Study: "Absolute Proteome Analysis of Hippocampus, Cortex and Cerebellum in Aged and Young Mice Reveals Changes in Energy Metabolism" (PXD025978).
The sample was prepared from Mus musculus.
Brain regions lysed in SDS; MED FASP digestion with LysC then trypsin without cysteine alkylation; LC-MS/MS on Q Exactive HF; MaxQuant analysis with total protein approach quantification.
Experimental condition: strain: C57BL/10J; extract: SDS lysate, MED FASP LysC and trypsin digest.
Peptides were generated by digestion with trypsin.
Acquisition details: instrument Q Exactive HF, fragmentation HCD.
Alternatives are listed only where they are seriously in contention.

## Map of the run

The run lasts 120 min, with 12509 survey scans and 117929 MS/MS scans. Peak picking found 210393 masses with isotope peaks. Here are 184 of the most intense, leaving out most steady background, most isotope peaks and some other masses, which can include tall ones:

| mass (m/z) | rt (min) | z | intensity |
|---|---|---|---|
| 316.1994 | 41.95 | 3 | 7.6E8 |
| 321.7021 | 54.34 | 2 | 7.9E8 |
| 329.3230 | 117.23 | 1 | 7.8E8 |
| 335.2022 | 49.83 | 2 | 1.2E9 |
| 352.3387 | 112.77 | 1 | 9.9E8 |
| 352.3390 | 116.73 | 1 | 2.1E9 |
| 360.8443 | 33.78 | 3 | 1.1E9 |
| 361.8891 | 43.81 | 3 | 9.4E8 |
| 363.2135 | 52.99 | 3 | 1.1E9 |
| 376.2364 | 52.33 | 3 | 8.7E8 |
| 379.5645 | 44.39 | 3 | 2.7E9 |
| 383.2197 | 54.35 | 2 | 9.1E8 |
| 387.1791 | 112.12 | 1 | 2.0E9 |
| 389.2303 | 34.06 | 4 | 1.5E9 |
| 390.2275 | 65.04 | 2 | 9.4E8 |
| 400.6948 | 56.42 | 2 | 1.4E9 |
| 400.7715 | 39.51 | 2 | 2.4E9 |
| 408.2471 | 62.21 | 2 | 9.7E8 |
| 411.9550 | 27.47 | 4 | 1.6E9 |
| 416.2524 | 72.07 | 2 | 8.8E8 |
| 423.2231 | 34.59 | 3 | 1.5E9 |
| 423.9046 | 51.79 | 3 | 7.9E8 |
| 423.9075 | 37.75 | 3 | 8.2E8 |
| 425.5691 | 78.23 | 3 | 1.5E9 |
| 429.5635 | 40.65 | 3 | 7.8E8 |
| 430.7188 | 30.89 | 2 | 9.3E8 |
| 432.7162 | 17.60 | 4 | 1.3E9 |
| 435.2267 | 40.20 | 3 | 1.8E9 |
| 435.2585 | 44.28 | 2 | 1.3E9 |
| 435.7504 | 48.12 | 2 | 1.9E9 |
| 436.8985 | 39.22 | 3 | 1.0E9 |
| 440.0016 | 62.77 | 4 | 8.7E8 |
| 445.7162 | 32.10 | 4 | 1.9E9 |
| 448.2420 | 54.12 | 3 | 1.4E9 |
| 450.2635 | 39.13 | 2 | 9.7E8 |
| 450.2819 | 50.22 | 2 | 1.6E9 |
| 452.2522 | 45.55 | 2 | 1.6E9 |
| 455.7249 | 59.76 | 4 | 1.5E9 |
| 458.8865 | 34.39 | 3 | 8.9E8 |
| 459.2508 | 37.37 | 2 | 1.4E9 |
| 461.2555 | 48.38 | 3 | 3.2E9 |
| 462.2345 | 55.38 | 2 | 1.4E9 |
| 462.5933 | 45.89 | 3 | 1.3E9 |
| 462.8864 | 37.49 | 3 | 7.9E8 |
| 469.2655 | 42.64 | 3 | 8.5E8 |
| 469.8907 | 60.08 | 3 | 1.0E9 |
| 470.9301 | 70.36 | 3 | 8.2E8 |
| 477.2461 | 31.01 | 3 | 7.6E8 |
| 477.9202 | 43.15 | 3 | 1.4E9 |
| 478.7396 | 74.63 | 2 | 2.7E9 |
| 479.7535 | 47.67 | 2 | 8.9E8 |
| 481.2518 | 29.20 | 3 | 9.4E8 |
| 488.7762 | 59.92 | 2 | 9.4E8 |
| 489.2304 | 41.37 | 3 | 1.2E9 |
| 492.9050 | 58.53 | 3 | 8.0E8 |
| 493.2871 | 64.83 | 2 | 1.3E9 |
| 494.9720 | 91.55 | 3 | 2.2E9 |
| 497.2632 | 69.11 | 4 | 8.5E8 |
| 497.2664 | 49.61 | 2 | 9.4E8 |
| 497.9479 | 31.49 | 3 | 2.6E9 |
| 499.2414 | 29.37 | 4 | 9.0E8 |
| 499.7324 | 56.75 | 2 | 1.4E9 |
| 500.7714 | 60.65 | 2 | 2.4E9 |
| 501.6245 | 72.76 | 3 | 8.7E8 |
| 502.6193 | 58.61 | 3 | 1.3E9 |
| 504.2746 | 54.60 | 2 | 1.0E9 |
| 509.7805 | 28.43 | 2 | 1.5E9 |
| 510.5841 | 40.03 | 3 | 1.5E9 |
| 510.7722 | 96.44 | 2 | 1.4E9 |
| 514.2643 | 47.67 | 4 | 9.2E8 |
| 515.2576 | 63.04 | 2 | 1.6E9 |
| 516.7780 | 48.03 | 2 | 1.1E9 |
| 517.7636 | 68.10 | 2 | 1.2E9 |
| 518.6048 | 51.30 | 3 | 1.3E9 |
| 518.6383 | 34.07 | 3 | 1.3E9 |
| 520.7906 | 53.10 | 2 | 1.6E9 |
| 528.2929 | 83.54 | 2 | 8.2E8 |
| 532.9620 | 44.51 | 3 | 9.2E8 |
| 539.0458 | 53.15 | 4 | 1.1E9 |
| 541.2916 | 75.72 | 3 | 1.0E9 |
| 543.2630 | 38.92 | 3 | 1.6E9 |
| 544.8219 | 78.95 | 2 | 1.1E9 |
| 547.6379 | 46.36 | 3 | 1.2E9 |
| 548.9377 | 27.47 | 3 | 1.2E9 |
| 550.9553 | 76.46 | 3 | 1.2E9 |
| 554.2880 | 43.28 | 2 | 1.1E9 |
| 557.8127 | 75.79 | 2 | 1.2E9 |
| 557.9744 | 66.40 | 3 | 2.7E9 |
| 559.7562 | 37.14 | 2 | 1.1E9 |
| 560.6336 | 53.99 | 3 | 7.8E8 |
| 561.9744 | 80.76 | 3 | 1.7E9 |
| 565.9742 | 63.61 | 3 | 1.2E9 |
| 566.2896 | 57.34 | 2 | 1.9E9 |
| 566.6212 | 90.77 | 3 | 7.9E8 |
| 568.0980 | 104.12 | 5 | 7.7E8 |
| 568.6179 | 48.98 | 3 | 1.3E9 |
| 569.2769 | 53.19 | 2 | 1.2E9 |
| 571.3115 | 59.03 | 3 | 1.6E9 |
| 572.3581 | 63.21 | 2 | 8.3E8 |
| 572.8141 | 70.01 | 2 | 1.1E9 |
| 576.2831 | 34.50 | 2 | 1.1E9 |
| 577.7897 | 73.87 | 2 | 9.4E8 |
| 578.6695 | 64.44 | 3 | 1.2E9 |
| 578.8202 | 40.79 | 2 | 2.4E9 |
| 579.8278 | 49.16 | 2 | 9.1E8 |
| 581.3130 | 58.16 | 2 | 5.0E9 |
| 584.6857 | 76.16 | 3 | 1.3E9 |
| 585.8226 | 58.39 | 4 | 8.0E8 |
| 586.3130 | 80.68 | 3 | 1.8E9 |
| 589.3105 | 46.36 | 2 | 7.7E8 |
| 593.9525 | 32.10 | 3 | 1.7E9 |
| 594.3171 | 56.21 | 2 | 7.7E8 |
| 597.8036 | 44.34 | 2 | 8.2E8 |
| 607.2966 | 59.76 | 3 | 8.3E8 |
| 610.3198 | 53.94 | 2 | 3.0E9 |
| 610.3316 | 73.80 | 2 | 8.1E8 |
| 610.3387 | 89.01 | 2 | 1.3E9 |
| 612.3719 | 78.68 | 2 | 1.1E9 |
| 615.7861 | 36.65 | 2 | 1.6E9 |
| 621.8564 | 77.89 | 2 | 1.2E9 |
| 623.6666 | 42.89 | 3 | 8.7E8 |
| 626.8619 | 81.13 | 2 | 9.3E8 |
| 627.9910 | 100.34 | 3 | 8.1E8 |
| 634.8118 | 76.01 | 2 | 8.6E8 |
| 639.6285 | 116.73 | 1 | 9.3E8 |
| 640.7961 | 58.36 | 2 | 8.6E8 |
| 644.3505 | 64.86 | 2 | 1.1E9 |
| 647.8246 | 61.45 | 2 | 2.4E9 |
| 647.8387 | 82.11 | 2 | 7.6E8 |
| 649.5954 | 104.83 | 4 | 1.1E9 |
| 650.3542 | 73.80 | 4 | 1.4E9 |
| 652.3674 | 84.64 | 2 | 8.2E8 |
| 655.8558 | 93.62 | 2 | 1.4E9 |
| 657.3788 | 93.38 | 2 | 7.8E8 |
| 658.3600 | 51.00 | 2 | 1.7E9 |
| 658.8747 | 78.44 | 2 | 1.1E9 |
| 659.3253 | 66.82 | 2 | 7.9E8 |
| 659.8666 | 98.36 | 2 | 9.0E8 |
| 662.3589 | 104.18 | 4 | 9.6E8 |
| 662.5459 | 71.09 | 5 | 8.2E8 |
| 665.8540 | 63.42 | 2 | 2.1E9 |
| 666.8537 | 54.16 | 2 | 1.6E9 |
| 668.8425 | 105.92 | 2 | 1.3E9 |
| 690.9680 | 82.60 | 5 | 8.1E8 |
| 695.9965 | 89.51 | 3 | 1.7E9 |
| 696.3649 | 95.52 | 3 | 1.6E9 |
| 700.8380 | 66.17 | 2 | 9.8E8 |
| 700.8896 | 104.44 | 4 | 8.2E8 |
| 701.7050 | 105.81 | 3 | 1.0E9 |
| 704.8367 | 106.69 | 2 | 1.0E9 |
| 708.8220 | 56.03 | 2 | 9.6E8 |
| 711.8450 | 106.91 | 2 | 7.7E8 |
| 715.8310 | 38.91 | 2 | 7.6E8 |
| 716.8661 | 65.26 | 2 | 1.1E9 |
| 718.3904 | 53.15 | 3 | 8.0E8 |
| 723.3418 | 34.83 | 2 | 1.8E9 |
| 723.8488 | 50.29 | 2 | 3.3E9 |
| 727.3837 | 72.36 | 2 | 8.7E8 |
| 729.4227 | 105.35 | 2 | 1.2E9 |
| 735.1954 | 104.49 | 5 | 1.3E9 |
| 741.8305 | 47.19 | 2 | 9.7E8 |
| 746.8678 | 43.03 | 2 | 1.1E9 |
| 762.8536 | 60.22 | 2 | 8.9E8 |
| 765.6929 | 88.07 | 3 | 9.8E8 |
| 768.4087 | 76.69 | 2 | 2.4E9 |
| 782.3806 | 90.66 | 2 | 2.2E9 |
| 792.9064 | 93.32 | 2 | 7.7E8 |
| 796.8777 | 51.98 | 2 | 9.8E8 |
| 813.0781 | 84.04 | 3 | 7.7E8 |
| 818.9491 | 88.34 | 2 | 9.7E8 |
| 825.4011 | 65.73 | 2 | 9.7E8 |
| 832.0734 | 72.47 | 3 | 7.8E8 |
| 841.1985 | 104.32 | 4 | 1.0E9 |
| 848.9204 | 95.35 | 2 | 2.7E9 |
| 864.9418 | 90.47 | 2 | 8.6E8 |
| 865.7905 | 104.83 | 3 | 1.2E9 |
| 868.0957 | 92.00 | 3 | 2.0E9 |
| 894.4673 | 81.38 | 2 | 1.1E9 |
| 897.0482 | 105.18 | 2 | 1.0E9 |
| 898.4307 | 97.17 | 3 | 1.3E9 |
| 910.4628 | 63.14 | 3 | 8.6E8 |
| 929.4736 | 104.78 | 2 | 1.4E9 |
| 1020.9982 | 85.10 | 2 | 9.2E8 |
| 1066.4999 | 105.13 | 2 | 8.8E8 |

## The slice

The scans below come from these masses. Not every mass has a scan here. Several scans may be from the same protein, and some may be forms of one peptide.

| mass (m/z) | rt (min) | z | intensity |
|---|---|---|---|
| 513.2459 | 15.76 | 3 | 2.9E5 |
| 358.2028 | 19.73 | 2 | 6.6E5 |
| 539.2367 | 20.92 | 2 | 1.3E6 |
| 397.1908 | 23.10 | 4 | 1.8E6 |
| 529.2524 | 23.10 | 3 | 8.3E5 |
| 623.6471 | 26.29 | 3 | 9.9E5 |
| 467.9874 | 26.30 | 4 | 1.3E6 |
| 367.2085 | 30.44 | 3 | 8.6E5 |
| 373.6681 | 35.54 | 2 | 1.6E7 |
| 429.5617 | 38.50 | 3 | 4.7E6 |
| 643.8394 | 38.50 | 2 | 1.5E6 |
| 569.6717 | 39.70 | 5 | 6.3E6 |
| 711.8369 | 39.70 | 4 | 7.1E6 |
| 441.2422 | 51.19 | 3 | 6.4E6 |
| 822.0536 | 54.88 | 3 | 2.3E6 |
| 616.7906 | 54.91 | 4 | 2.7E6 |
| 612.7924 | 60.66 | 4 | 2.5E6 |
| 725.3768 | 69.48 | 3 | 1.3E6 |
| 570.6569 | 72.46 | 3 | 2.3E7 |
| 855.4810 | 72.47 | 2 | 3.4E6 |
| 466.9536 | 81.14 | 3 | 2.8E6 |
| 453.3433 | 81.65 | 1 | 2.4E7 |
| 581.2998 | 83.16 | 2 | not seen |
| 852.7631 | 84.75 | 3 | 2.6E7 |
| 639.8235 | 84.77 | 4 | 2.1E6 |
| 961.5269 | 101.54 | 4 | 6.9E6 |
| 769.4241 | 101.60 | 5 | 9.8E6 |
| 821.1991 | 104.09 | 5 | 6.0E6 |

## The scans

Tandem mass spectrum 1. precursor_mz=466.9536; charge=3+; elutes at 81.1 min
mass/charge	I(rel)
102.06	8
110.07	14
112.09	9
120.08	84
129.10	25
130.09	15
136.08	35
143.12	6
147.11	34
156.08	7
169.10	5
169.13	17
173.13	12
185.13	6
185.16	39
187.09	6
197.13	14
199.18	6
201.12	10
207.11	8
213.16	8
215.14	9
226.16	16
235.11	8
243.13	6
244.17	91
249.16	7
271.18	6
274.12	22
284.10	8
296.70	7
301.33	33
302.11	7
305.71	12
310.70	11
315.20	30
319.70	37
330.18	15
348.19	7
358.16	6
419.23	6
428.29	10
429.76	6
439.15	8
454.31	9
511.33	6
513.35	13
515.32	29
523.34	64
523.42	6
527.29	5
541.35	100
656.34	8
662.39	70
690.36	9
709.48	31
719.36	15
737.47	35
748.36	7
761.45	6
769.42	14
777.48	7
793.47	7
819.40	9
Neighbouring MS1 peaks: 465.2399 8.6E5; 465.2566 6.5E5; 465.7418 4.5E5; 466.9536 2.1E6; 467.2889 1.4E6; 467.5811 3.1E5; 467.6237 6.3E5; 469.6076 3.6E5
Best hit: ARLLSPVFSIAPK (prob. 99%)
Protein: MAM domain-containing glycosylphosphatidylinositol anchor protein 2 (Mdga2, P60755)
Marked peaks: 112.09 = Imm-R-17 | 120.08 = Imm-F | 129.10 = y1-18 | 130.09 = y1-17 | 147.11 = y1 | 169.10 = internal AP | 169.13 = internal PV-28 | 173.13 = internal LS-28 | 185.13 = internal IA | 197.13 = internal PV | 201.12 = internal LS | 207.11 = internal FS-28 | 226.16 = y2-18 | 235.11 = internal FS | 244.17 = y2 | 249.16 = y5-18^2+ | 271.18 = b5^2+ | 310.70 = b6-18^2+ | 315.20 = y3 | 319.70 = b6^2+ | 330.18 = internal FSI-18 | 348.19 = internal FSI | 419.23 = internal FSIA | 428.29 = y4 | 429.76 = y8^2+ | 454.31 = b4 | 513.35 = a5 | 515.32 = y5 | 523.34 = b5-18 | 541.35 = b5 | 662.39 = y6 | 709.48 = a7 | 737.47 = b7 | 761.45 = y7

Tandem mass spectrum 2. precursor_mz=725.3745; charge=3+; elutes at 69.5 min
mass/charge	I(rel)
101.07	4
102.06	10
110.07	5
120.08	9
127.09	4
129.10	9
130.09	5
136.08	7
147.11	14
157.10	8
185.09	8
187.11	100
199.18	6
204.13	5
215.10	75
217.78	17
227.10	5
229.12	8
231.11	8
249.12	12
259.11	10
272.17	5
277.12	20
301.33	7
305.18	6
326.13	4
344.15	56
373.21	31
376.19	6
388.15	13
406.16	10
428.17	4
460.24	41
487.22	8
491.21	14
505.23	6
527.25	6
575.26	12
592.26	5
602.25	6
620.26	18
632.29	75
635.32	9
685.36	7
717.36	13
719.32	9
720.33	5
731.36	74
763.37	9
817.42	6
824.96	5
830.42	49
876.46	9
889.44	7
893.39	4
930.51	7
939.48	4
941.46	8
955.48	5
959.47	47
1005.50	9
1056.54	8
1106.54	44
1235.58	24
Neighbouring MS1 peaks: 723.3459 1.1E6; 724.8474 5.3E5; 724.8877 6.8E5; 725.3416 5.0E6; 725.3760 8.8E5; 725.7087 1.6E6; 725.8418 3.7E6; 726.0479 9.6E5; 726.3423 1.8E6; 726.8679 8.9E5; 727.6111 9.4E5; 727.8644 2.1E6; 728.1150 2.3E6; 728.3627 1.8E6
Best hit: SPLVTREGDTIELQCQVTGK (prob. 99%)
Protein: MAM domain-containing glycosylphosphatidylinositol anchor protein 2 (Mdga2, P60755)
Marked peaks: 101.07 = Imm-Q | 102.06 = Imm-E | 129.10 = y1-18 | 130.09 = y1-17 | 147.11 = y1 | 157.10 = a2 | 185.09 = b2 | 187.11 = y2-17 | 204.13 = y2 | 305.18 = y3 | 635.32 = y6 | 876.46 = y8 | 889.44 = y16^2+ | 955.48 = b9 | 1005.50 = y9 | 1056.54 = b10

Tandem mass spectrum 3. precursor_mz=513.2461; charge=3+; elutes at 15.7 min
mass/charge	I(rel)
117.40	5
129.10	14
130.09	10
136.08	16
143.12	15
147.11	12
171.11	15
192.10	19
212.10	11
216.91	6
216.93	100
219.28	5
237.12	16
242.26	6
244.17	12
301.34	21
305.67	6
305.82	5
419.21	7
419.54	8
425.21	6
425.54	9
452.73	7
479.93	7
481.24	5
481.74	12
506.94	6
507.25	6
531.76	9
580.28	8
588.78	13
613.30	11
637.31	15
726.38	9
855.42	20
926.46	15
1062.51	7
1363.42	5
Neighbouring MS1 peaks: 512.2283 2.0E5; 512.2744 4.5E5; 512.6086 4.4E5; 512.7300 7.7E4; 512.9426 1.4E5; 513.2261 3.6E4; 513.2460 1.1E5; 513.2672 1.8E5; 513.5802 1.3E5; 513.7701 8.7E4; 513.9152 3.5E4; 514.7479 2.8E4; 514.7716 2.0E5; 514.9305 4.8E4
Best hit: YTPNTGPSADRSGSK (prob. 90%)
Protein: MAM domain-containing glycosylphosphatidylinositol anchor protein 2 (Mdga2, P60755)
Marked peaks: 129.10 = y1-18 | 130.09 = y1-17 | 136.08 = Imm-Y | 147.11 = y1 | 237.12 = a2 | 452.73 = y9^2+ | 481.24 = y10^2+ | 507.25 = p-18^3+ | 531.76 = y11^2+ | 580.28 = y12-17^2+ | 588.78 = y12^2+ | 637.31 = y13^2+ | 1062.51 = y11

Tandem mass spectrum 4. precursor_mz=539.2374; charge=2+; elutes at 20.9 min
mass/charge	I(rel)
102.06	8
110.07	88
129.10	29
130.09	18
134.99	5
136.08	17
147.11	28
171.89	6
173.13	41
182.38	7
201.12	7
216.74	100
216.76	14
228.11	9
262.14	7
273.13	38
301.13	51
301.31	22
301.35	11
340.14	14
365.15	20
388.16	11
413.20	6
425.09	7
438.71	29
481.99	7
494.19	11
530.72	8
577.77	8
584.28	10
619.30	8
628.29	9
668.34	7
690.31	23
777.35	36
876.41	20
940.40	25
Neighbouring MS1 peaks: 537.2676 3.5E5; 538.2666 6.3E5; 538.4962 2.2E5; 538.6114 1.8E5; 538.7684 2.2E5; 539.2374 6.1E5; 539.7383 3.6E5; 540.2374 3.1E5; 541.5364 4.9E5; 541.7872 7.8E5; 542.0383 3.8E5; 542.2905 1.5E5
Best hit: HYSPVECDK (prob. 99%)
Protein: Disks large homolog 2 (Dlg2, Q91XM9)
Marked peaks: 102.06 = Imm-E | 110.07 = Imm-H | 129.10 = y1-18 | 130.09 = y1-17 | 136.08 = Imm-Y | 147.11 = y1 | 262.14 = y2 | 273.13 = a2 | 301.13 = b2 | 365.15 = y3 | 388.16 = b3 | 413.20 = internal SPVE | 494.19 = y4 | 530.72 = p-17^2+ | 584.28 = b5 | 690.31 = y6 | 777.35 = y7 | 940.40 = y8

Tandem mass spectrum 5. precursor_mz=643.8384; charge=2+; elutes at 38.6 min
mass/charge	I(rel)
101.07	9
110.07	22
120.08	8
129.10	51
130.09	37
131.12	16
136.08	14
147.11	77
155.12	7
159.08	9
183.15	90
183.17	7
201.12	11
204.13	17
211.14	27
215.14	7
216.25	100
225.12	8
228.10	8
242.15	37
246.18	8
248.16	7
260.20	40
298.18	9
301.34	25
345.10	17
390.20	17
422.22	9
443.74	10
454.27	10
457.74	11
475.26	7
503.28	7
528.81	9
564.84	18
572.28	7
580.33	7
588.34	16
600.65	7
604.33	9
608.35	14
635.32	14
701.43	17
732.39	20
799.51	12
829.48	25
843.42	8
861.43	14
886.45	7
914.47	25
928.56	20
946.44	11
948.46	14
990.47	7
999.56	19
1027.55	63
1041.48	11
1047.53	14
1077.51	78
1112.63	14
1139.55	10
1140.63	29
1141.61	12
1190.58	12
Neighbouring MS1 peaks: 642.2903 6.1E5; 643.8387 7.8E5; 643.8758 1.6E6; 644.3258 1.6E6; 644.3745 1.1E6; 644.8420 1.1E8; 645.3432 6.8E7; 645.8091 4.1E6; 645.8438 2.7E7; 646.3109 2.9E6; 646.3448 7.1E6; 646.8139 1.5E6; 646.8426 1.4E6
Best hit: DDNIQIGREVK (prob. 99%)
Protein: MAM domain-containing glycosylphosphatidylinositol anchor protein 2 (Mdga2, P60755)
Marked peaks: 101.07 = Imm-Q | 129.10 = y1-18 | 130.09 = y1-17 | 147.11 = y1 | 246.18 = y2 | 345.10 = b3 | 528.81 = y9^2+ | 588.34 = y5 | 635.32 = p-17^2+ | 701.43 = y6 | 829.48 = y7 | 1041.48 = b9

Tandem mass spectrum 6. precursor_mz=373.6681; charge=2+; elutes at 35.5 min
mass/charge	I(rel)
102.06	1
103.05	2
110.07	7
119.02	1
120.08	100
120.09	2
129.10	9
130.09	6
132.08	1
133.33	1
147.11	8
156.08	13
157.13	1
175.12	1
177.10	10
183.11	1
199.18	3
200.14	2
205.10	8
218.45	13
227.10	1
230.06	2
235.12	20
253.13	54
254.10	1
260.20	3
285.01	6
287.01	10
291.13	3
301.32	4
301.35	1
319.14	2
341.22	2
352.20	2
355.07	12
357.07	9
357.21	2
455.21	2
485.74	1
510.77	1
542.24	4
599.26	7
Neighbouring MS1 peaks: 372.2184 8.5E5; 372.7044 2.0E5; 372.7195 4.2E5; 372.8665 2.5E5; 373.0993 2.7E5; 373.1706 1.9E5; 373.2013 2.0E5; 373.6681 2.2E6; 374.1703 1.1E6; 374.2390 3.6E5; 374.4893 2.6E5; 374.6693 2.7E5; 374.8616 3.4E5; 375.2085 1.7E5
Best hit: FGSCVPH (prob. 99%)
Protein: Disks large homolog 2 (Dlg2, Q91XM9) (or a close relative)
Marked peaks: 110.07 = Imm-H | 120.08 = Imm-F | 156.08 = y1 | 177.10 = a2 | 205.10 = b2 | 235.12 = y2-18 | 253.13 = y2 | 291.13 = y6-18^2+ | 352.20 = y3 | 455.21 = y4 | 542.24 = y5 | 599.26 = y6

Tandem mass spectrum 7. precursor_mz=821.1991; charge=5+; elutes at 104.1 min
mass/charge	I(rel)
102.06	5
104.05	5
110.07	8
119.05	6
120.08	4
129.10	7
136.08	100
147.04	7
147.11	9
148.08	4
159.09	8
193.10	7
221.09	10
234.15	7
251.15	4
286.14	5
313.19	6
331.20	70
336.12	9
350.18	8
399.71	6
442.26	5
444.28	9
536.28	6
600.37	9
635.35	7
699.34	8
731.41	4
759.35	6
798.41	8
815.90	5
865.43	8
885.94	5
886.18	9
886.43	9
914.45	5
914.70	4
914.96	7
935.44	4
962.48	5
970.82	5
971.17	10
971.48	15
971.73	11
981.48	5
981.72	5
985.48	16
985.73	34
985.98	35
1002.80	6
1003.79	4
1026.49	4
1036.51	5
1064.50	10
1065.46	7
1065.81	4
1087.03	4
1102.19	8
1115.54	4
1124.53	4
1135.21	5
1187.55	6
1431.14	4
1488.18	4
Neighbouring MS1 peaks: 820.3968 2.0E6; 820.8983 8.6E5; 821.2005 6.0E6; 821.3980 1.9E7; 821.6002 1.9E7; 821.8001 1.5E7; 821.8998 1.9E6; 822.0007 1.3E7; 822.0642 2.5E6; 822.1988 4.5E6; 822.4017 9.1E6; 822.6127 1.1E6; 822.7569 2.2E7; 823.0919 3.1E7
Best hit: YGDILHVINASDDEWWQARRVTLDGDSEEMGVIPSK (prob. 90%)
Protein: Disks large homolog 2 (Dlg2, Q91XM9)
Marked peaks: 102.06 = Imm-E | 104.05 = Imm-M | 110.07 = Imm-H | 129.10 = y1-18 | 136.08 = Imm-Y | 147.11 = y1 | 159.09 = Imm-W | 193.10 = a2 | 221.09 = b2 | 234.15 = y2 | 251.15 = internal LH | 286.14 = internal GDI | 313.19 = y3-18 | 331.20 = y3 | 336.12 = b3 | 350.18 = b6^2+ | 399.71 = b7^2+ | 444.28 = y4 | 600.37 = y6 | 699.34 = b6 | 731.41 = y7 | 798.41 = b7 | 935.44 = y24^3+ | 971.48 = y9-18 | 1002.80 = y26^3+ | 1026.49 = y27^3+ | 1064.50 = y28^3+ | 1102.19 = y29^3+ | 1124.53 = b29^3+ | 1135.21 = y30^3+

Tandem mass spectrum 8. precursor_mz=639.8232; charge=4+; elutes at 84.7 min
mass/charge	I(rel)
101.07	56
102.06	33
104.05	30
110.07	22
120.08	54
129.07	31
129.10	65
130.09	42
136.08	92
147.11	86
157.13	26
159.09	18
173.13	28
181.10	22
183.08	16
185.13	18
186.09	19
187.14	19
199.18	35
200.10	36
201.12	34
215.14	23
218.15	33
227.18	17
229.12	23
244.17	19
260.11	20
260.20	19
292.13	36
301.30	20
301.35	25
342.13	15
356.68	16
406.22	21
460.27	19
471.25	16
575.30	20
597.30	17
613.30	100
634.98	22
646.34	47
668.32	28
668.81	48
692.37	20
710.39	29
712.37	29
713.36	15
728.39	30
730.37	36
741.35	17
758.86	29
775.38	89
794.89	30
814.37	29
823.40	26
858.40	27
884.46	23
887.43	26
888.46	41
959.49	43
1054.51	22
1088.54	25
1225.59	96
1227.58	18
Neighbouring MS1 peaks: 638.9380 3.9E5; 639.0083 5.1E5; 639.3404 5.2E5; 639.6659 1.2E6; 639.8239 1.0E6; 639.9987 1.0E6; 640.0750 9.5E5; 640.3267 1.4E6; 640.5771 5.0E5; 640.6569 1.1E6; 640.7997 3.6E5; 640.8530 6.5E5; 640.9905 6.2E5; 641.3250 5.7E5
Best hit: GAGQTVTIIAQYQPEDYARFEAK (prob. 90%)
Protein: Disks large homolog 2 (Dlg2, Q91XM9)
Marked peaks: 101.07 = a2 | 102.06 = Imm-E | 120.08 = Imm-F | 129.07 = b2 | 129.10 = y1-18 | 130.09 = y1-17 | 136.08 = Imm-Y | 147.11 = y1 | 157.13 = internal IA-28 | 185.13 = internal IA | 186.09 = b3 | 187.14 = internal TI-28 | 199.18 = internal II-28 | 200.10 = internal AQ | 201.12 = y2-17 | 215.14 = internal TI | 218.15 = y2 | 227.18 = internal II | 292.13 = internal QY | 342.13 = internal PED | 597.30 = b7-18 | 613.30 = y10^2+ | 668.32 = y11-18^2+ | 668.81 = y11-17^2+ | 710.39 = b8-18 | 728.39 = b8 | 758.86 = y12^2+ | 814.37 = y13-17^2+ | 858.40 = y14^2+ | 884.46 = y7 | 1225.59 = y10
Likely also present: QTLQSATVEAIEADEAIK, charge 3, m/z 639.66; its peaks: 260.20 = y2 | 460.27 = y4 | 575.30 = y5 | 646.34 = y6 | 730.37 = b7 | 775.38 = y7 | 888.46 = y8 | 1088.54 = y10

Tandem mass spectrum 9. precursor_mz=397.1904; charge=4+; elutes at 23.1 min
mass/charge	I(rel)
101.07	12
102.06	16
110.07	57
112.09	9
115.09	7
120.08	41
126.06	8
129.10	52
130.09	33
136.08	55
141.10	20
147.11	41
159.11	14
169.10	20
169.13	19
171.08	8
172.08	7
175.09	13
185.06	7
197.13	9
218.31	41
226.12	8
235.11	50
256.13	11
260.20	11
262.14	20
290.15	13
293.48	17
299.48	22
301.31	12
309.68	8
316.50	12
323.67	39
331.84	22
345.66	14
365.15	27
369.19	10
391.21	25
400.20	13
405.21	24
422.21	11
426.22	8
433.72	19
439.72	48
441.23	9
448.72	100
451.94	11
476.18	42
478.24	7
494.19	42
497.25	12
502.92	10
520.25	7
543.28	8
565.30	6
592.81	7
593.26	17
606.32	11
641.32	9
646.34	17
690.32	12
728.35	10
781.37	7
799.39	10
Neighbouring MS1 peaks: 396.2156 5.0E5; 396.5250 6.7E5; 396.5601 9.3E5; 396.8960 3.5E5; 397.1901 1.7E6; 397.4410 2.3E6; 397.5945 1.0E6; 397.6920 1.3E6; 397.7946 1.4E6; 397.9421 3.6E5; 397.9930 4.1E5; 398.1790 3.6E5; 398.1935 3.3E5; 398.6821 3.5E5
Relative to scan 4, the neutral mass is about 508.27 Da heavier. Shared peaks include scan 4's y1, y2, y3, y4 and y6.
Best hit: PASPRHYSPVECDK (prob. 99%)
Protein: Disks large homolog 2 (Dlg2, Q91XM9)
Marked peaks: 102.06 = Imm-E | 110.07 = Imm-H | 112.09 = Imm-R-17 | 129.10 = y1-18 | 130.09 = y1-17 | 136.08 = Imm-Y | 141.10 = a2 | 147.11 = y1 | 169.10 = b2 | 169.13 = internal PV-28 | 197.13 = internal PV | 256.13 = b3 | 262.14 = y2 | 299.48 = b8^3+ | 323.67 = b6^2+ | 331.84 = b9^3+ | 345.66 = y6^2+ | 365.15 = y3 | 405.21 = b7^2+ | 439.72 = b8-18^2+ | 448.72 = b8^2+ | 476.18 = y4-18 | 494.19 = y4 | 497.25 = b9^2+ | 593.26 = y5 | 641.32 = internal PRHYS | 646.34 = b6 | 690.32 = y6

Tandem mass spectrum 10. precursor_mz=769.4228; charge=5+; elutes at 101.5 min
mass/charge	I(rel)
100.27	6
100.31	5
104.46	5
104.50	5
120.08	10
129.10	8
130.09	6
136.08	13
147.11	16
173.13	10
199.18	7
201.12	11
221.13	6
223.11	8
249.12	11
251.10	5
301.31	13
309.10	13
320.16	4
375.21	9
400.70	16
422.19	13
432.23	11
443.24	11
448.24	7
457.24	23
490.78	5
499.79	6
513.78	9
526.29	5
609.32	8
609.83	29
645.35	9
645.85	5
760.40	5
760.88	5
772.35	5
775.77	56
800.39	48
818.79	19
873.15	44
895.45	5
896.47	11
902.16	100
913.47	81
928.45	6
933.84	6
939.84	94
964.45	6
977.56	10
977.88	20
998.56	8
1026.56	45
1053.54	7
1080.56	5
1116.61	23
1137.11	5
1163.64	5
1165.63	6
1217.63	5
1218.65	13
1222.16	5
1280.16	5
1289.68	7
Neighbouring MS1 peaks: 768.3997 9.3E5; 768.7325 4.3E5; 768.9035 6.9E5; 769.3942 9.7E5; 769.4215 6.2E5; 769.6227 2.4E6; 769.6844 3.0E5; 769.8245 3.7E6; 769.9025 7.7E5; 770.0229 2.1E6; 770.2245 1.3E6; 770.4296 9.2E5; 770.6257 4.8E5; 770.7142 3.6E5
Best hit: TLRGQEDLILSYEPVTRQEINYTRPVIILGPMK (prob. 90%)
Protein: Disks large homolog 2 (Dlg2, Q91XM9)
Marked peaks: 129.10 = y1-18 | 130.09 = y1-17 | 136.08 = Imm-Y | 147.11 = y1 | 173.13 = internal LS-28 | 201.12 = internal LS | 223.11 = internal SY-28 | 251.10 = internal SY | 375.21 = y3 | 400.70 = b7^2+ | 432.23 = y4 | 448.24 = b8-18^2+ | 457.24 = b8^2+ | 513.78 = b9^2+ | 775.77 = y20^3+ | 800.39 = b7 | 818.79 = y21^3+ | 873.15 = y22^3+ | 902.16 = y23^3+ | 913.47 = b8 | 939.84 = y24^3+ | 998.56 = a9 | 1026.56 = b9

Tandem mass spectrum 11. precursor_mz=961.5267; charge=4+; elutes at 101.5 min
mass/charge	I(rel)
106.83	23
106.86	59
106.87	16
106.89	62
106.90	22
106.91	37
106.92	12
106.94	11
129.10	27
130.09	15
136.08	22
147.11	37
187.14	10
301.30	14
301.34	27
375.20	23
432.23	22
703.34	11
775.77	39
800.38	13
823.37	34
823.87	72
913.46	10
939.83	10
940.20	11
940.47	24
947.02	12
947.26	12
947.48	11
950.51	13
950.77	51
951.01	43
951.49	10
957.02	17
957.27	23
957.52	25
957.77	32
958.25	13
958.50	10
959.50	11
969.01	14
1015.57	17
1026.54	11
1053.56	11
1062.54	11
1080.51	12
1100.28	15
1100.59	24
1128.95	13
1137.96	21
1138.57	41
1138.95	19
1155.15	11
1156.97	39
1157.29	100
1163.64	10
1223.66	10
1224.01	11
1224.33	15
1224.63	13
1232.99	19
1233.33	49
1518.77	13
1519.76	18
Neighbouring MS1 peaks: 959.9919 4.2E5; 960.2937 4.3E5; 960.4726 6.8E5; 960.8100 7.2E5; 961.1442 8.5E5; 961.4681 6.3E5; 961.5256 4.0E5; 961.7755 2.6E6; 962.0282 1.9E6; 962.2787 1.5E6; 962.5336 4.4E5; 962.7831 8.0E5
Same neutral mass as scan 10, in a different charge state and at about the same time. Shared peaks include scan 10's b7, b8, y1, y3, y4 and y20^3+.
Best hit: TLRGQEDLILSYEPVTRQEINYTRPVIILGPMK (prob. 90%)
Protein: Disks large homolog 2 (Dlg2, Q91XM9)
Marked peaks: 129.10 = y1-18 | 130.09 = y1-17 | 136.08 = Imm-Y | 147.11 = y1 | 187.14 = a2 | 375.20 = y3 | 432.23 = y4 | 775.77 = y20^3+ | 800.38 = b7 | 913.46 = b8 | 957.02 = p-18^4+ | 957.27 = p-17^4+ | 957.52 = p-17^4+ isotope | 957.77 = p-17^4+ 2nd isotope | 959.50 = b24^3+ | 1053.56 = y27^3+ | 1100.28 = b28^3+ | 1137.96 = b29^3+ | 1156.97 = b30^3+ | 1157.29 = b30^3+ isotope | 1232.99 = b32^3+ | 1233.33 = b32^3+ isotope | 1518.77 = b13

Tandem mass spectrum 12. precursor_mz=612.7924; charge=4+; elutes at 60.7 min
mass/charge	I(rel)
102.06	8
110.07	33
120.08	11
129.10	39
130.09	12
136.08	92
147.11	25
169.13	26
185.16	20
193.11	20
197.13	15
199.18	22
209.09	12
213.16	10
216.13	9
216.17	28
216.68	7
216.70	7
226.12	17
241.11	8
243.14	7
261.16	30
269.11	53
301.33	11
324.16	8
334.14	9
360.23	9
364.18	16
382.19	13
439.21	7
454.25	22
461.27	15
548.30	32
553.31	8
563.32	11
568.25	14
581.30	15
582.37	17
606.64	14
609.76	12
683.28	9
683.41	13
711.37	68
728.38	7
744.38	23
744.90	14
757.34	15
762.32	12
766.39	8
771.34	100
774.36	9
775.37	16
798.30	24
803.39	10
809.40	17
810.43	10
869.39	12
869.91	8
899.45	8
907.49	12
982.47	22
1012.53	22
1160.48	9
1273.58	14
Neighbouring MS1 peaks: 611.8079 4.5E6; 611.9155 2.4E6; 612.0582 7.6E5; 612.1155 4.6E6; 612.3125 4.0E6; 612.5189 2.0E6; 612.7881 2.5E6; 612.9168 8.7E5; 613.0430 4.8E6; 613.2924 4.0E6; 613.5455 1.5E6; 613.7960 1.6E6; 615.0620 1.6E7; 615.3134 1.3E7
Best hit: HMLGEDDYTRPPEPVYSTVNK (prob. 99%)
Protein: Disks large homolog 2 (Dlg2, Q91XM9)
Marked peaks: 102.06 = Imm-E | 110.07 = Imm-H | 129.10 = y1-18 | 130.09 = y1-17 | 136.08 = Imm-Y | 147.11 = y1 | 169.13 = internal PV-28 | 197.13 = internal PV | 241.11 = a2 | 243.14 = y2-18 | 261.16 = y2 | 269.11 = b2 | 324.16 = internal PPE | 360.23 = y3 | 364.18 = b3-18 | 382.19 = b3 | 439.21 = b4 | 454.25 = y8^2+ | 461.27 = y4 | 548.30 = y5 | 568.25 = b5 | 609.76 = b10^2+ | 683.28 = b6 | 711.37 = y6 | 744.38 = y13^2+ | 762.32 = b13-18^2+ | 771.34 = b13^2+ | 798.30 = b7 | 810.43 = y7 | 869.39 = b15^2+ | 907.49 = y8

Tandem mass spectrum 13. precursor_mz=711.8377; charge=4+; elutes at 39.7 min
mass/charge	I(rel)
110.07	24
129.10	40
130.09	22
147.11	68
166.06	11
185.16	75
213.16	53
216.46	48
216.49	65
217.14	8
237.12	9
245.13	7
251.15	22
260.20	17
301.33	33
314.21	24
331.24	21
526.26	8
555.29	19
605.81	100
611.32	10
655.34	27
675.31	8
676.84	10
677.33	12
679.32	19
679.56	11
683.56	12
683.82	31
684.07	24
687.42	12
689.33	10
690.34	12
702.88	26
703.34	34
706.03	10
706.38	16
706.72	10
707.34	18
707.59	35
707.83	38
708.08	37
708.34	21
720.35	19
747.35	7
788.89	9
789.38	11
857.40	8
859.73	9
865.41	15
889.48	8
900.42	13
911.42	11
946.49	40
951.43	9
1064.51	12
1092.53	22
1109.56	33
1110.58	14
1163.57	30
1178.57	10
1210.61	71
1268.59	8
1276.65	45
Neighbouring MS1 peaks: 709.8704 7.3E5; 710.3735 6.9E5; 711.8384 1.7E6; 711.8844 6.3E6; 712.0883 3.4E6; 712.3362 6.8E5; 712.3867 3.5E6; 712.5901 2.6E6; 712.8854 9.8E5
Best hit: IHDLREQMMNHSMSSGSGSLRTNQK (prob. 90%)
Protein: Disks large homolog 2 (Dlg2, Q91XM9)
Marked peaks: 110.07 = Imm-H | 129.10 = y1-18 | 130.09 = y1-17 | 147.11 = y1 | 237.12 = y4-17^2+ | 251.15 = b2 | 526.26 = y15^3+ | 611.32 = y12^2+ | 676.84 = y13^2+ | 677.33 = y13^2+ isotope | 703.34 = b11^2+ | 707.34 = p-18^4+ | 707.59 = p-17^4+ | 720.35 = y14^2+ | 788.89 = y15^2+ | 857.40 = b23^3+ | 865.41 = y23^3+ | 911.42 = y17^2+ | 1268.59 = b10
Likely also present: LVTYGSDRAEALK, charge 2, m/z 711.88; its peaks: 213.16 = b2 | 260.20 = y2 | 314.21 = b3 | 331.24 = y3 | 687.42 = y6 | 889.48 = y8 | 946.49 = y9 | 1092.53 = b10 | 1109.56 = y10 | 1163.57 = b11 | 1210.61 = y11 | 1276.65 = b12

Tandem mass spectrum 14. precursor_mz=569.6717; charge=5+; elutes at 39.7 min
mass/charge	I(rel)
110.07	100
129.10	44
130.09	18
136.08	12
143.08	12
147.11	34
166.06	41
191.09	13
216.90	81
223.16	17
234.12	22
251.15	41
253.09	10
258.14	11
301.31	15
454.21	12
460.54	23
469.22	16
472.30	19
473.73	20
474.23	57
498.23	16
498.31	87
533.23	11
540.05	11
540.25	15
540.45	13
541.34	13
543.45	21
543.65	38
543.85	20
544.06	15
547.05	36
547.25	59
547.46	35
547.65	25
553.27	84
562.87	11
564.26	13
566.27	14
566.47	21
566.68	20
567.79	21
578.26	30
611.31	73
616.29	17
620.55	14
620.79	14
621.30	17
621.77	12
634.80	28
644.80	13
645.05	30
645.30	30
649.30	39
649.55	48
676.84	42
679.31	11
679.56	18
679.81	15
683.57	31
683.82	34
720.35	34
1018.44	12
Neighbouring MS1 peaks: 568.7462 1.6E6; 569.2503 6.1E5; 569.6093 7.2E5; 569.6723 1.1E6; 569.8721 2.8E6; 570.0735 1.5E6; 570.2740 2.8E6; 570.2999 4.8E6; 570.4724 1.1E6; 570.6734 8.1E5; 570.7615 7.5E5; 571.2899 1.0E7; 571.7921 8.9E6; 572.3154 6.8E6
Same neutral mass as scan 13, at another charge and at about the same time. Shared peaks include scan 13's b2, y1, y12^2+, y13^2+ and y14^2+.
Best hit: IHDLREQMMNHSMSSGSGSLRTNQK (prob. 90%)
Protein: Disks large homolog 2 (Dlg2, Q91XM9)
Marked peaks: 110.07 = Imm-H | 129.10 = y1-18 | 130.09 = y1-17 | 147.11 = y1 | 223.16 = a2 | 251.15 = b2 | 258.14 = y2-17 | 469.22 = b11^3+ | 498.23 = b12^3+ | 547.05 = y24^5+ | 547.25 = y24^5+ isotope | 547.46 = y24^5+ 2nd isotope | 547.65 = y24^5+ 3rd isotope | 566.27 = p-17^5+ | 566.47 = p-17^5+ isotope | 567.79 = y11^2+ | 611.31 = y12^2+ | 634.80 = b10^2+ | 676.84 = y13^2+ | 720.35 = y14^2+

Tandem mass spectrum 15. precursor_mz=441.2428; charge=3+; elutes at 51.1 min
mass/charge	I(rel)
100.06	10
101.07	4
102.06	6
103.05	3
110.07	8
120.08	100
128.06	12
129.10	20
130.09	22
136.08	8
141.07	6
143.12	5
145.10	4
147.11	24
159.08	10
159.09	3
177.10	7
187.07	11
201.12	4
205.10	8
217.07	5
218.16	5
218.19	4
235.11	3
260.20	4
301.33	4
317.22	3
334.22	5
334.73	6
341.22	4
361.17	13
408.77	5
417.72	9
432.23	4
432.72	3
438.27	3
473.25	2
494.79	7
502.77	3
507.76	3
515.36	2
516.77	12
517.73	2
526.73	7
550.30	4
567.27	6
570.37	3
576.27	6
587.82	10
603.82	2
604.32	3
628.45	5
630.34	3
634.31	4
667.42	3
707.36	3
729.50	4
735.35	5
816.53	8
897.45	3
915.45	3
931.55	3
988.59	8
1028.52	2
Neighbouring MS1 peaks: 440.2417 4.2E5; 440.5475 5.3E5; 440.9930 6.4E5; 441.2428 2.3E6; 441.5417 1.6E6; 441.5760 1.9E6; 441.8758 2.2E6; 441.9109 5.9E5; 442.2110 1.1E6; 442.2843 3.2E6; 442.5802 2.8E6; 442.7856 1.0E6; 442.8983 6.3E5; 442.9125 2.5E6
Best hit: FGEGDSTIRVIK (prob. 99%)
Protein: MAM domain-containing glycosylphosphatidylinositol anchor protein 2 (Mdga2, P60755)
Marked peaks: 102.06 = Imm-E | 120.08 = Imm-F | 129.10 = y1-18 | 130.09 = y1-17 | 147.11 = y1 | 159.08 = internal GE-28 | 177.10 = a2 | 187.07 = internal GE | 205.10 = b2 | 260.20 = y2 | 408.77 = y7^2+ | 494.79 = y9^2+ | 515.36 = y4 | 587.82 = y11^2+ | 628.45 = y5 | 729.50 = y6 | 816.53 = y7 | 931.55 = y8 | 988.59 = y9

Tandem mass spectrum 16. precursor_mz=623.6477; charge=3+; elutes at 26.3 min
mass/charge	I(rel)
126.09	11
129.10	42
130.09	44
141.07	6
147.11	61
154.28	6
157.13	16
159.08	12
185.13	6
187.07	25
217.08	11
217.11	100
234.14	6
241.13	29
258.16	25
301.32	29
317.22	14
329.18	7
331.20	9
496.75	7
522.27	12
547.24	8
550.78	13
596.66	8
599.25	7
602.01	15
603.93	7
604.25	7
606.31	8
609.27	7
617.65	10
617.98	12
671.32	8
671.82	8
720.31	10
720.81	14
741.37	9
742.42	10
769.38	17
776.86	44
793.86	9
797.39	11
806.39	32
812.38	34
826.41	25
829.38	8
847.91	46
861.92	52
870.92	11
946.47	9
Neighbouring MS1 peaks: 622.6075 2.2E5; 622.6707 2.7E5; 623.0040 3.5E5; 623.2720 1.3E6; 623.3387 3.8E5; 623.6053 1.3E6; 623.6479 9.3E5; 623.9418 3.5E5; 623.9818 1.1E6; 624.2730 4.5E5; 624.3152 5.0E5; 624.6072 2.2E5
Best hit: TRPPTSEGPCTGPRDAVK (prob. 90%)
Protein: 4.1G protein (Epb41l2, Q811C0)
Marked peaks: 129.10 = y1-18 | 130.09 = y1-17 | 141.07 = internal TG-18 | 147.11 = y1 | 159.08 = internal TG | 187.07 = internal EG | 241.13 = b2-17 | 258.16 = b2 | 317.22 = y3 | 522.27 = y10^2+ | 550.78 = y11^2+ | 617.65 = p-18^3+ | 617.98 = p-17^3+ | 742.42 = y7 | 769.38 = b7 | 776.86 = b15^2+ | 797.39 = y16-18^2+ | 806.39 = y16^2+ | 812.38 = b16^2+ | 826.41 = b8 | 861.92 = b17^2+ | 946.47 = y9

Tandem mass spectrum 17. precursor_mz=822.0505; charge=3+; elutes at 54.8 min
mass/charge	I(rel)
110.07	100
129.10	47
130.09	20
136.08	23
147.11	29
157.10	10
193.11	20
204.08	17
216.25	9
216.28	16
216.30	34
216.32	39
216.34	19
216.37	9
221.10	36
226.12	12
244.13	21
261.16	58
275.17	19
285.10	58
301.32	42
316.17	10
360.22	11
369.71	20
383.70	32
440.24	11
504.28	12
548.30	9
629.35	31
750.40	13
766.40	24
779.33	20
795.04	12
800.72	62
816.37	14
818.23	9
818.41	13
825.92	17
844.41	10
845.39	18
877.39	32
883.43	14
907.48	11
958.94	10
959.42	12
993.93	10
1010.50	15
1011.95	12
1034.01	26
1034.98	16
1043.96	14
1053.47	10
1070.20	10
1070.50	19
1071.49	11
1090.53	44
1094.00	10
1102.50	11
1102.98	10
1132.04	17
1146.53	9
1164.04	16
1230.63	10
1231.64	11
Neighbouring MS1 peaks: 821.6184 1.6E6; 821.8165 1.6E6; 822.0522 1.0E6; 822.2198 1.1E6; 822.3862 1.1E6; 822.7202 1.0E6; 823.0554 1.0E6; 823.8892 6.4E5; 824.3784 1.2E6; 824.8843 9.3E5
Relative to scan 12, this peptide measures about 15.99 Da heavier. Recurring here: scan 12's y1, y2, y3, y5 and y8. Moved by the same mass, divided by the ion's charge: scan 12's b2 to 285.10, b13^2+ to 779.33, b15^2+ to 877.39.
Best hit: HM(+15.99)LGEDDYTRPPEPVYSTVNK (prob. 99%)
Protein: Disks large homolog 2 (Dlg2, Q91XM9)
Marked peaks: 110.07 = Imm-H | 129.10 = y1-18 | 130.09 = y1-17 | 136.08 = Imm-Y | 147.11 = y1 | 221.10 = b2-64 | 244.13 = y2-17 | 261.16 = y2 | 285.10 = b2 | 360.22 = y3 | 548.30 = y5 | 779.33 = b13^2+ | 800.72 = p-64^3+ | 816.37 = p-17^3+ | 825.92 = y14^2+ | 877.39 = b15^2+ | 883.43 = y15^2+ | 907.48 = y8 | 958.94 = b16^2+ | 993.93 = b17-17^2+ | 1043.96 = b18-18^2+ | 1090.53 = y19^2+ | 1094.00 = b19-17^2+ | 1102.50 = b19^2+ | 1132.04 = y20-64^2+ | 1164.04 = y20^2+ | 1230.63 = y11 | 1231.64 = y11 isotope

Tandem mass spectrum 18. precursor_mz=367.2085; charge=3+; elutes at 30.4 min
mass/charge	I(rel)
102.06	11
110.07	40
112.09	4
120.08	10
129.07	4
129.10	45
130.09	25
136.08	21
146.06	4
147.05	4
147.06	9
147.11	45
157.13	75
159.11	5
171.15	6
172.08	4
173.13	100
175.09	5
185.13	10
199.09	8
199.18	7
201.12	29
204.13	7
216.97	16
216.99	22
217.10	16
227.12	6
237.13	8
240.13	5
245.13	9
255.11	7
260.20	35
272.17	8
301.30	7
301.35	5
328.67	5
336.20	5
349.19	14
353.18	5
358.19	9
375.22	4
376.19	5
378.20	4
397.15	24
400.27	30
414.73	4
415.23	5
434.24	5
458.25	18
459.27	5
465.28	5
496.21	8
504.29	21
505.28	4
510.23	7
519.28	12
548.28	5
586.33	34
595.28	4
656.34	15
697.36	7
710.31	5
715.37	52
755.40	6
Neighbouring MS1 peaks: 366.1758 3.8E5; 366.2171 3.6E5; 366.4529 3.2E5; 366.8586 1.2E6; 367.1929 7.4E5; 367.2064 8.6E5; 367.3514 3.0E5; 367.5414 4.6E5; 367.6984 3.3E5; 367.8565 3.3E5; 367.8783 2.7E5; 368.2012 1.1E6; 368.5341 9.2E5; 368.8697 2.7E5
Best hit: AISLEGEPRK (prob. 99%)
Protein: Disks large homolog 2 (Dlg2, Q91XM9)
Marked peaks: 102.06 = Imm-E | 112.09 = Imm-R-17 | 129.10 = y1-18 | 130.09 = y1-17 | 147.11 = y1 | 157.13 = a2 | 185.13 = b2 | 349.19 = y6-18^2+ | 358.19 = y6^2+ | 400.27 = y3 | 414.73 = y7^2+ | 458.25 = y8^2+ | 586.33 = y5 | 697.36 = y6-18 | 715.37 = y6

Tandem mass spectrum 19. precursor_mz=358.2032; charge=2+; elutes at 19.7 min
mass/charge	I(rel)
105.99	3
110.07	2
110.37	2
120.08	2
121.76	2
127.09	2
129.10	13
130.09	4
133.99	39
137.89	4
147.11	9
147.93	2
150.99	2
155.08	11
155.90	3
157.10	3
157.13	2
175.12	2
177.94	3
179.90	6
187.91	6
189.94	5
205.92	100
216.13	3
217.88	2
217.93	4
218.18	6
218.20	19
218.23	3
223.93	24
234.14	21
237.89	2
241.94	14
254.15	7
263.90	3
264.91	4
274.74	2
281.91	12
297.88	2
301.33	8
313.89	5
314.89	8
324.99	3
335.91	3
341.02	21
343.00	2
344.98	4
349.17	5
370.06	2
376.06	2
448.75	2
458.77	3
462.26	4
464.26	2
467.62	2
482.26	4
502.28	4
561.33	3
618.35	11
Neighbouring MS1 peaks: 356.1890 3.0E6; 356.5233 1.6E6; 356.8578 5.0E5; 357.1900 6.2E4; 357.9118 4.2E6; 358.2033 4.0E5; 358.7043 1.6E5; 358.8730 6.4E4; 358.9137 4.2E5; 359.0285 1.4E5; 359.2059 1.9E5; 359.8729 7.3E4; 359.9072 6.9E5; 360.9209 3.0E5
Best hit: PGVIDSK (prob. 99%)
Protein: Disks large homolog 2 (Dlg2, Q91XM9)
Marked peaks: 127.09 = a2 | 129.10 = y1-18 | 130.09 = y1-17 | 147.11 = y1 | 155.08 = b2 | 216.13 = y2-18 | 234.14 = y2 | 254.15 = b3 | 349.17 = y3 | 462.26 = y4 | 464.26 = b5-18 | 482.26 = b5 | 561.33 = y5 | 618.35 = y6

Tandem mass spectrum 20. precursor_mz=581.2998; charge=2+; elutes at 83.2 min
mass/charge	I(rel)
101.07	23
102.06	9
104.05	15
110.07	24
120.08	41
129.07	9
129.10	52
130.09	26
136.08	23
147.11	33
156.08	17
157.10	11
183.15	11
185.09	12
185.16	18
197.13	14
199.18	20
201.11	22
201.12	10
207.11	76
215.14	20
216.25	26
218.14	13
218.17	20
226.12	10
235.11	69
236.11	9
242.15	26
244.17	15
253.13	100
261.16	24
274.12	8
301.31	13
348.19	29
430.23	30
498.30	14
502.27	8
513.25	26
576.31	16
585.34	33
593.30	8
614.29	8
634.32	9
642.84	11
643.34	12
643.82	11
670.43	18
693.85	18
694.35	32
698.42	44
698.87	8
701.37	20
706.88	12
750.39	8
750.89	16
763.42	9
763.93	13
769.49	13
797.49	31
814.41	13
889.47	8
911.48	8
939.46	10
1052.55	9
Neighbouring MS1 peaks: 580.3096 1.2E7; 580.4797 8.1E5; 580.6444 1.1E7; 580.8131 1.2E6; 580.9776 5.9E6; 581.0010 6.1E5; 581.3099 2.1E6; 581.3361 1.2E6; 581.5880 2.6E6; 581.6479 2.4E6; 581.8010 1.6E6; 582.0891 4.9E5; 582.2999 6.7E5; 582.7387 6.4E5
Best hit: SFLLSTPYPH (prob. 99%)
Protein: Disks large homolog 2 (Dlg2, Q91XM9)
Marked peaks: 110.07 = Imm-H | 120.08 = Imm-F | 136.08 = Imm-Y | 156.08 = y1 | 207.11 = a2 | 235.11 = b2 | 253.13 = y2 | 348.19 = b3 | 513.25 = y4 | 614.29 = y5 | 814.41 = y7

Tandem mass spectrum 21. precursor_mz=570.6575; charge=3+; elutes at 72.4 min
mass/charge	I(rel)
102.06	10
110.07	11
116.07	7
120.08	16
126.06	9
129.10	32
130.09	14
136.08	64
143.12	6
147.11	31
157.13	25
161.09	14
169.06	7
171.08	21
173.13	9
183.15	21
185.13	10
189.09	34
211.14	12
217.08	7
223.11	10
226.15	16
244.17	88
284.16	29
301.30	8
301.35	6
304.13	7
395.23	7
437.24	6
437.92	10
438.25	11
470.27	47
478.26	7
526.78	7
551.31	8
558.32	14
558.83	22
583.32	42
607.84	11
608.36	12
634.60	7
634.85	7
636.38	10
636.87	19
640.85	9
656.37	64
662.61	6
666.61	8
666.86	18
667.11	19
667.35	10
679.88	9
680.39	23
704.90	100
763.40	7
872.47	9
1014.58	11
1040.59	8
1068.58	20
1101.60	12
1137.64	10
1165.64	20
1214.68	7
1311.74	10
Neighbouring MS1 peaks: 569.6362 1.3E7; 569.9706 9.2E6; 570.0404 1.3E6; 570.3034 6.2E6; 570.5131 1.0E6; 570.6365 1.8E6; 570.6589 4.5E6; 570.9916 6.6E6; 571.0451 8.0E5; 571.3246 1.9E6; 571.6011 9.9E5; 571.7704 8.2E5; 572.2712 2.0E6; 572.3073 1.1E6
Best hit: TSLPPISPGRYSPIPK (prob. 99%)
Protein: Disks large homolog 2 (Dlg2, Q91XM9)
Marked peaks: 129.10 = y1-18 | 130.09 = y1-17 | 136.08 = Imm-Y | 147.11 = y1 | 161.09 = a2 | 171.08 = b2-18 | 183.15 = internal LP-28 | 189.09 = b2 | 211.14 = internal LP | 226.15 = y2-18 | 244.17 = y2 | 284.16 = b3-18 | 395.23 = internal SLPP | 470.27 = y13^3+ | 551.31 = y10^2+ | 607.84 = y11^2+ | 656.37 = y12^2+ | 704.90 = y13^2+ | 1014.58 = y9 | 1101.60 = y10 | 1214.68 = y11 | 1311.74 = y12

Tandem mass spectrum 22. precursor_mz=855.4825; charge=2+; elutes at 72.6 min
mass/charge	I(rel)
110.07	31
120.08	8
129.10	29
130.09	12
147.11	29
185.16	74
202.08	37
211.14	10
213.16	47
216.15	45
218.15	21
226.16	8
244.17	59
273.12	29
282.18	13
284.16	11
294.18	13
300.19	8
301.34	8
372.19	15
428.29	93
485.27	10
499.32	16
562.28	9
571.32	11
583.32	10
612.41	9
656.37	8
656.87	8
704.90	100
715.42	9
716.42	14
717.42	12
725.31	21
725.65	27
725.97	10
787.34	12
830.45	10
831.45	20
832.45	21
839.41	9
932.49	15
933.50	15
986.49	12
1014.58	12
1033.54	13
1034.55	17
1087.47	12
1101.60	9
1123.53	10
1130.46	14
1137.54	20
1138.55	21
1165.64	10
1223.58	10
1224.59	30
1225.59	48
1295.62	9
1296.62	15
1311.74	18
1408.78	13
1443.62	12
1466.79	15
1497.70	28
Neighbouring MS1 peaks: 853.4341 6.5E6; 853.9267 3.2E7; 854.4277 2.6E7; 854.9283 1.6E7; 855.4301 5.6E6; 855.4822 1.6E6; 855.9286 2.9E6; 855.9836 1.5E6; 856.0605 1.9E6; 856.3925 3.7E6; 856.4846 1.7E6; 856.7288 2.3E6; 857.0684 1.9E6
Same neutral mass as scan 21, at another charge and at about the same time. Shared peaks include scan 21's y1, y2, y9, y10, y12, y12^2+ and y13^2+.
Best hit: TSLPPISPGRYSPIPK (prob. 90%)
Protein: Disks large homolog 2 (Dlg2, Q91XM9)
Marked peaks: 129.10 = y1-18 | 130.09 = y1-17 | 147.11 = y1 | 226.16 = y2-18 | 244.17 = y2 | 284.16 = b3-18 | 656.37 = y12^2+ | 656.87 = y12^2+ isotope | 704.90 = y13^2+ | 832.45 = b9-18 | 1014.58 = y9 | 1101.60 = y10 | 1311.74 = y12 | 1408.78 = y13 | 1466.79 = b14
Likely also present: DRWNNTPMDEALHFGHHDVFK, charge 3, m/z 856.06; its peaks: 294.18 = y2 | 787.34 = b6 | 839.41 = y7 | 986.49 = y8 | 1123.53 = y9 | 1130.46 = b9

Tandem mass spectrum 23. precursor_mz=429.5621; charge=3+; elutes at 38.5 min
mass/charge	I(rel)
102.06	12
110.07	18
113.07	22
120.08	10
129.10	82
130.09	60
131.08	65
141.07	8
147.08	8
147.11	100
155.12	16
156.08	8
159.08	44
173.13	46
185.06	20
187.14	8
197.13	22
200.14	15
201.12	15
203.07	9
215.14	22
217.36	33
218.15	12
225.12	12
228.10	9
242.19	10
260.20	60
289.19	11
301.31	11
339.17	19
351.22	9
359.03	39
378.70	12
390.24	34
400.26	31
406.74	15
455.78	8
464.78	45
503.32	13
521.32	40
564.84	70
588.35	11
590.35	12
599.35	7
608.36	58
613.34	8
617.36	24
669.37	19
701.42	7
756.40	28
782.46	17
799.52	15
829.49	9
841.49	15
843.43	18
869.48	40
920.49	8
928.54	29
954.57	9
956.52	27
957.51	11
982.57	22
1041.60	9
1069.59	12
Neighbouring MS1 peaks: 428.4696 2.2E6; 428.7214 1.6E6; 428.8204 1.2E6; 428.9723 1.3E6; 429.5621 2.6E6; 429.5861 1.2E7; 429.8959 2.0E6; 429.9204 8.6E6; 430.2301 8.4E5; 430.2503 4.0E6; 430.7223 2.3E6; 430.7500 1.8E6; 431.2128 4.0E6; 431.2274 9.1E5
The same neutral mass as scan 5, in a different charge state and at about the same time. Recurring here: scan 5's y1, y5, y6 and y7.
Best hit: DDNIQIGREVK (prob. 90%)
Protein: MAM domain-containing glycosylphosphatidylinositol anchor protein 2 (Mdga2, P60755)
Marked peaks: 102.06 = Imm-E | 129.10 = y1-18 | 130.09 = y1-17 | 147.11 = y1 | 203.07 = a2 | 351.22 = y6^2+ | 406.74 = y7-17^2+ | 588.35 = y5 | 701.42 = y6 | 829.49 = y7
Likely also present: ELNITAAK, charge 2, m/z 430.25; its peaks: 218.15 = y2 | 289.19 = y3 | 390.24 = y4 | 503.32 = y5 | 617.36 = y6

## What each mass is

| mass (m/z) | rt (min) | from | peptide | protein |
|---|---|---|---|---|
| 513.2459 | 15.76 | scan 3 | YTPNTGPSADRSGSK | Mdga2 |
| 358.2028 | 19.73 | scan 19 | PGVIDSK | Dlg2 |
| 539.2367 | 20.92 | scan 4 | HYSPVECDK | Dlg2 |
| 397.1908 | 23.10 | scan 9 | PASPRHYSPVECDK | Dlg2 |
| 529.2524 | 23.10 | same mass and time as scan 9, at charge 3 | PASPRHYSPVECDK | Dlg2 |
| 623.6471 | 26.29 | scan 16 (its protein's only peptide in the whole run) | TRPPTSEGPCTGPRDAVK | Epb41l2 (rests on one peptide) |
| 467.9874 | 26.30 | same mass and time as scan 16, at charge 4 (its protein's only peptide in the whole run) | TRPPTSEGPCTGPRDAVK | Epb41l2 (rests on one peptide) |
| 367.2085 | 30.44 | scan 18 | AISLEGEPRK | Dlg2 |
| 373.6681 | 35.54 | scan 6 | FGSCVPH | Dlg2 (or a close relative) |
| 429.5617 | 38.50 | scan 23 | DDNIQIGREVK | Mdga2 |
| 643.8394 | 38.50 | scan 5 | DDNIQIGREVK | Mdga2 |
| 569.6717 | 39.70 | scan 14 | IHDLREQMMNHSMSSGSGSLRTNQK | Dlg2 |
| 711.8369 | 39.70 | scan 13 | IHDLREQMMNHSMSSGSGSLRTNQK | Dlg2 |
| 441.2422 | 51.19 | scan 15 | FGEGDSTIRVIK | Mdga2 |
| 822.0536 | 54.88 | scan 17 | HM(+15.99)LGEDDYTRPPEPVYSTVNK | Dlg2 |
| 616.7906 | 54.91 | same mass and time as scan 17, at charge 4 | HM(+15.99)LGEDDYTRPPEPVYSTVNK | Dlg2 |
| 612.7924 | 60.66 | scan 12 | HMLGEDDYTRPPEPVYSTVNK | Dlg2 |
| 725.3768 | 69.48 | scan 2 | SPLVTREGDTIELQCQVTGK | Mdga2 |
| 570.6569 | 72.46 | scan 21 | TSLPPISPGRYSPIPK | Dlg2 |
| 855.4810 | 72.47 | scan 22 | TSLPPISPGRYSPIPK | Dlg2 |
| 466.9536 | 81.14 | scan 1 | ARLLSPVFSIAPK | Mdga2 |
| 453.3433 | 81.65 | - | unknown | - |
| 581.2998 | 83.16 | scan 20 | SFLLSTPYPH | Dlg2 |
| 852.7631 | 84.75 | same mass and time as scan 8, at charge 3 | GAGQTVTIIAQYQPEDYARFEAK | Dlg2 |
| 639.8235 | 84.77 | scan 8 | GAGQTVTIIAQYQPEDYARFEAK | Dlg2 |
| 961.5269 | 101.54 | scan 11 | TLRGQEDLILSYEPVTRQEINYTRPVIILGPMK | Dlg2 |
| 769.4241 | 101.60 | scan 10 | TLRGQEDLILSYEPVTRQEINYTRPVIILGPMK | Dlg2 |
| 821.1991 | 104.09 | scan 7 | YGDILHVINASDDEWWQARRVTLDGDSEEMGVIPSK | Dlg2 |

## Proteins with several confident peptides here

- Scans 1, 2, 3, 5, 15 and 23: 5 peptides of MAM domain-containing glycosylphosphatidylinositol anchor protein 2 (Mdga2, P60755). These scans cover residues 346-356, 451-470, 723-734, 773-787 and 806-818 of its 949 residues.
- Scans 4, 6, 7, 8, 9, 10, 11, 12, 13, 14, 17, 18, 19, 20, 21 and 22: 12 peptides of Disks large homolog 2 (Dlg2, Q91XM9). These scans cover residues 317-353, 358-381, 412-421, 489-536, 564-599, 619-625, 640-672 and 687-693 of its 852 residues. 1 of the peptides could also come from a close relative.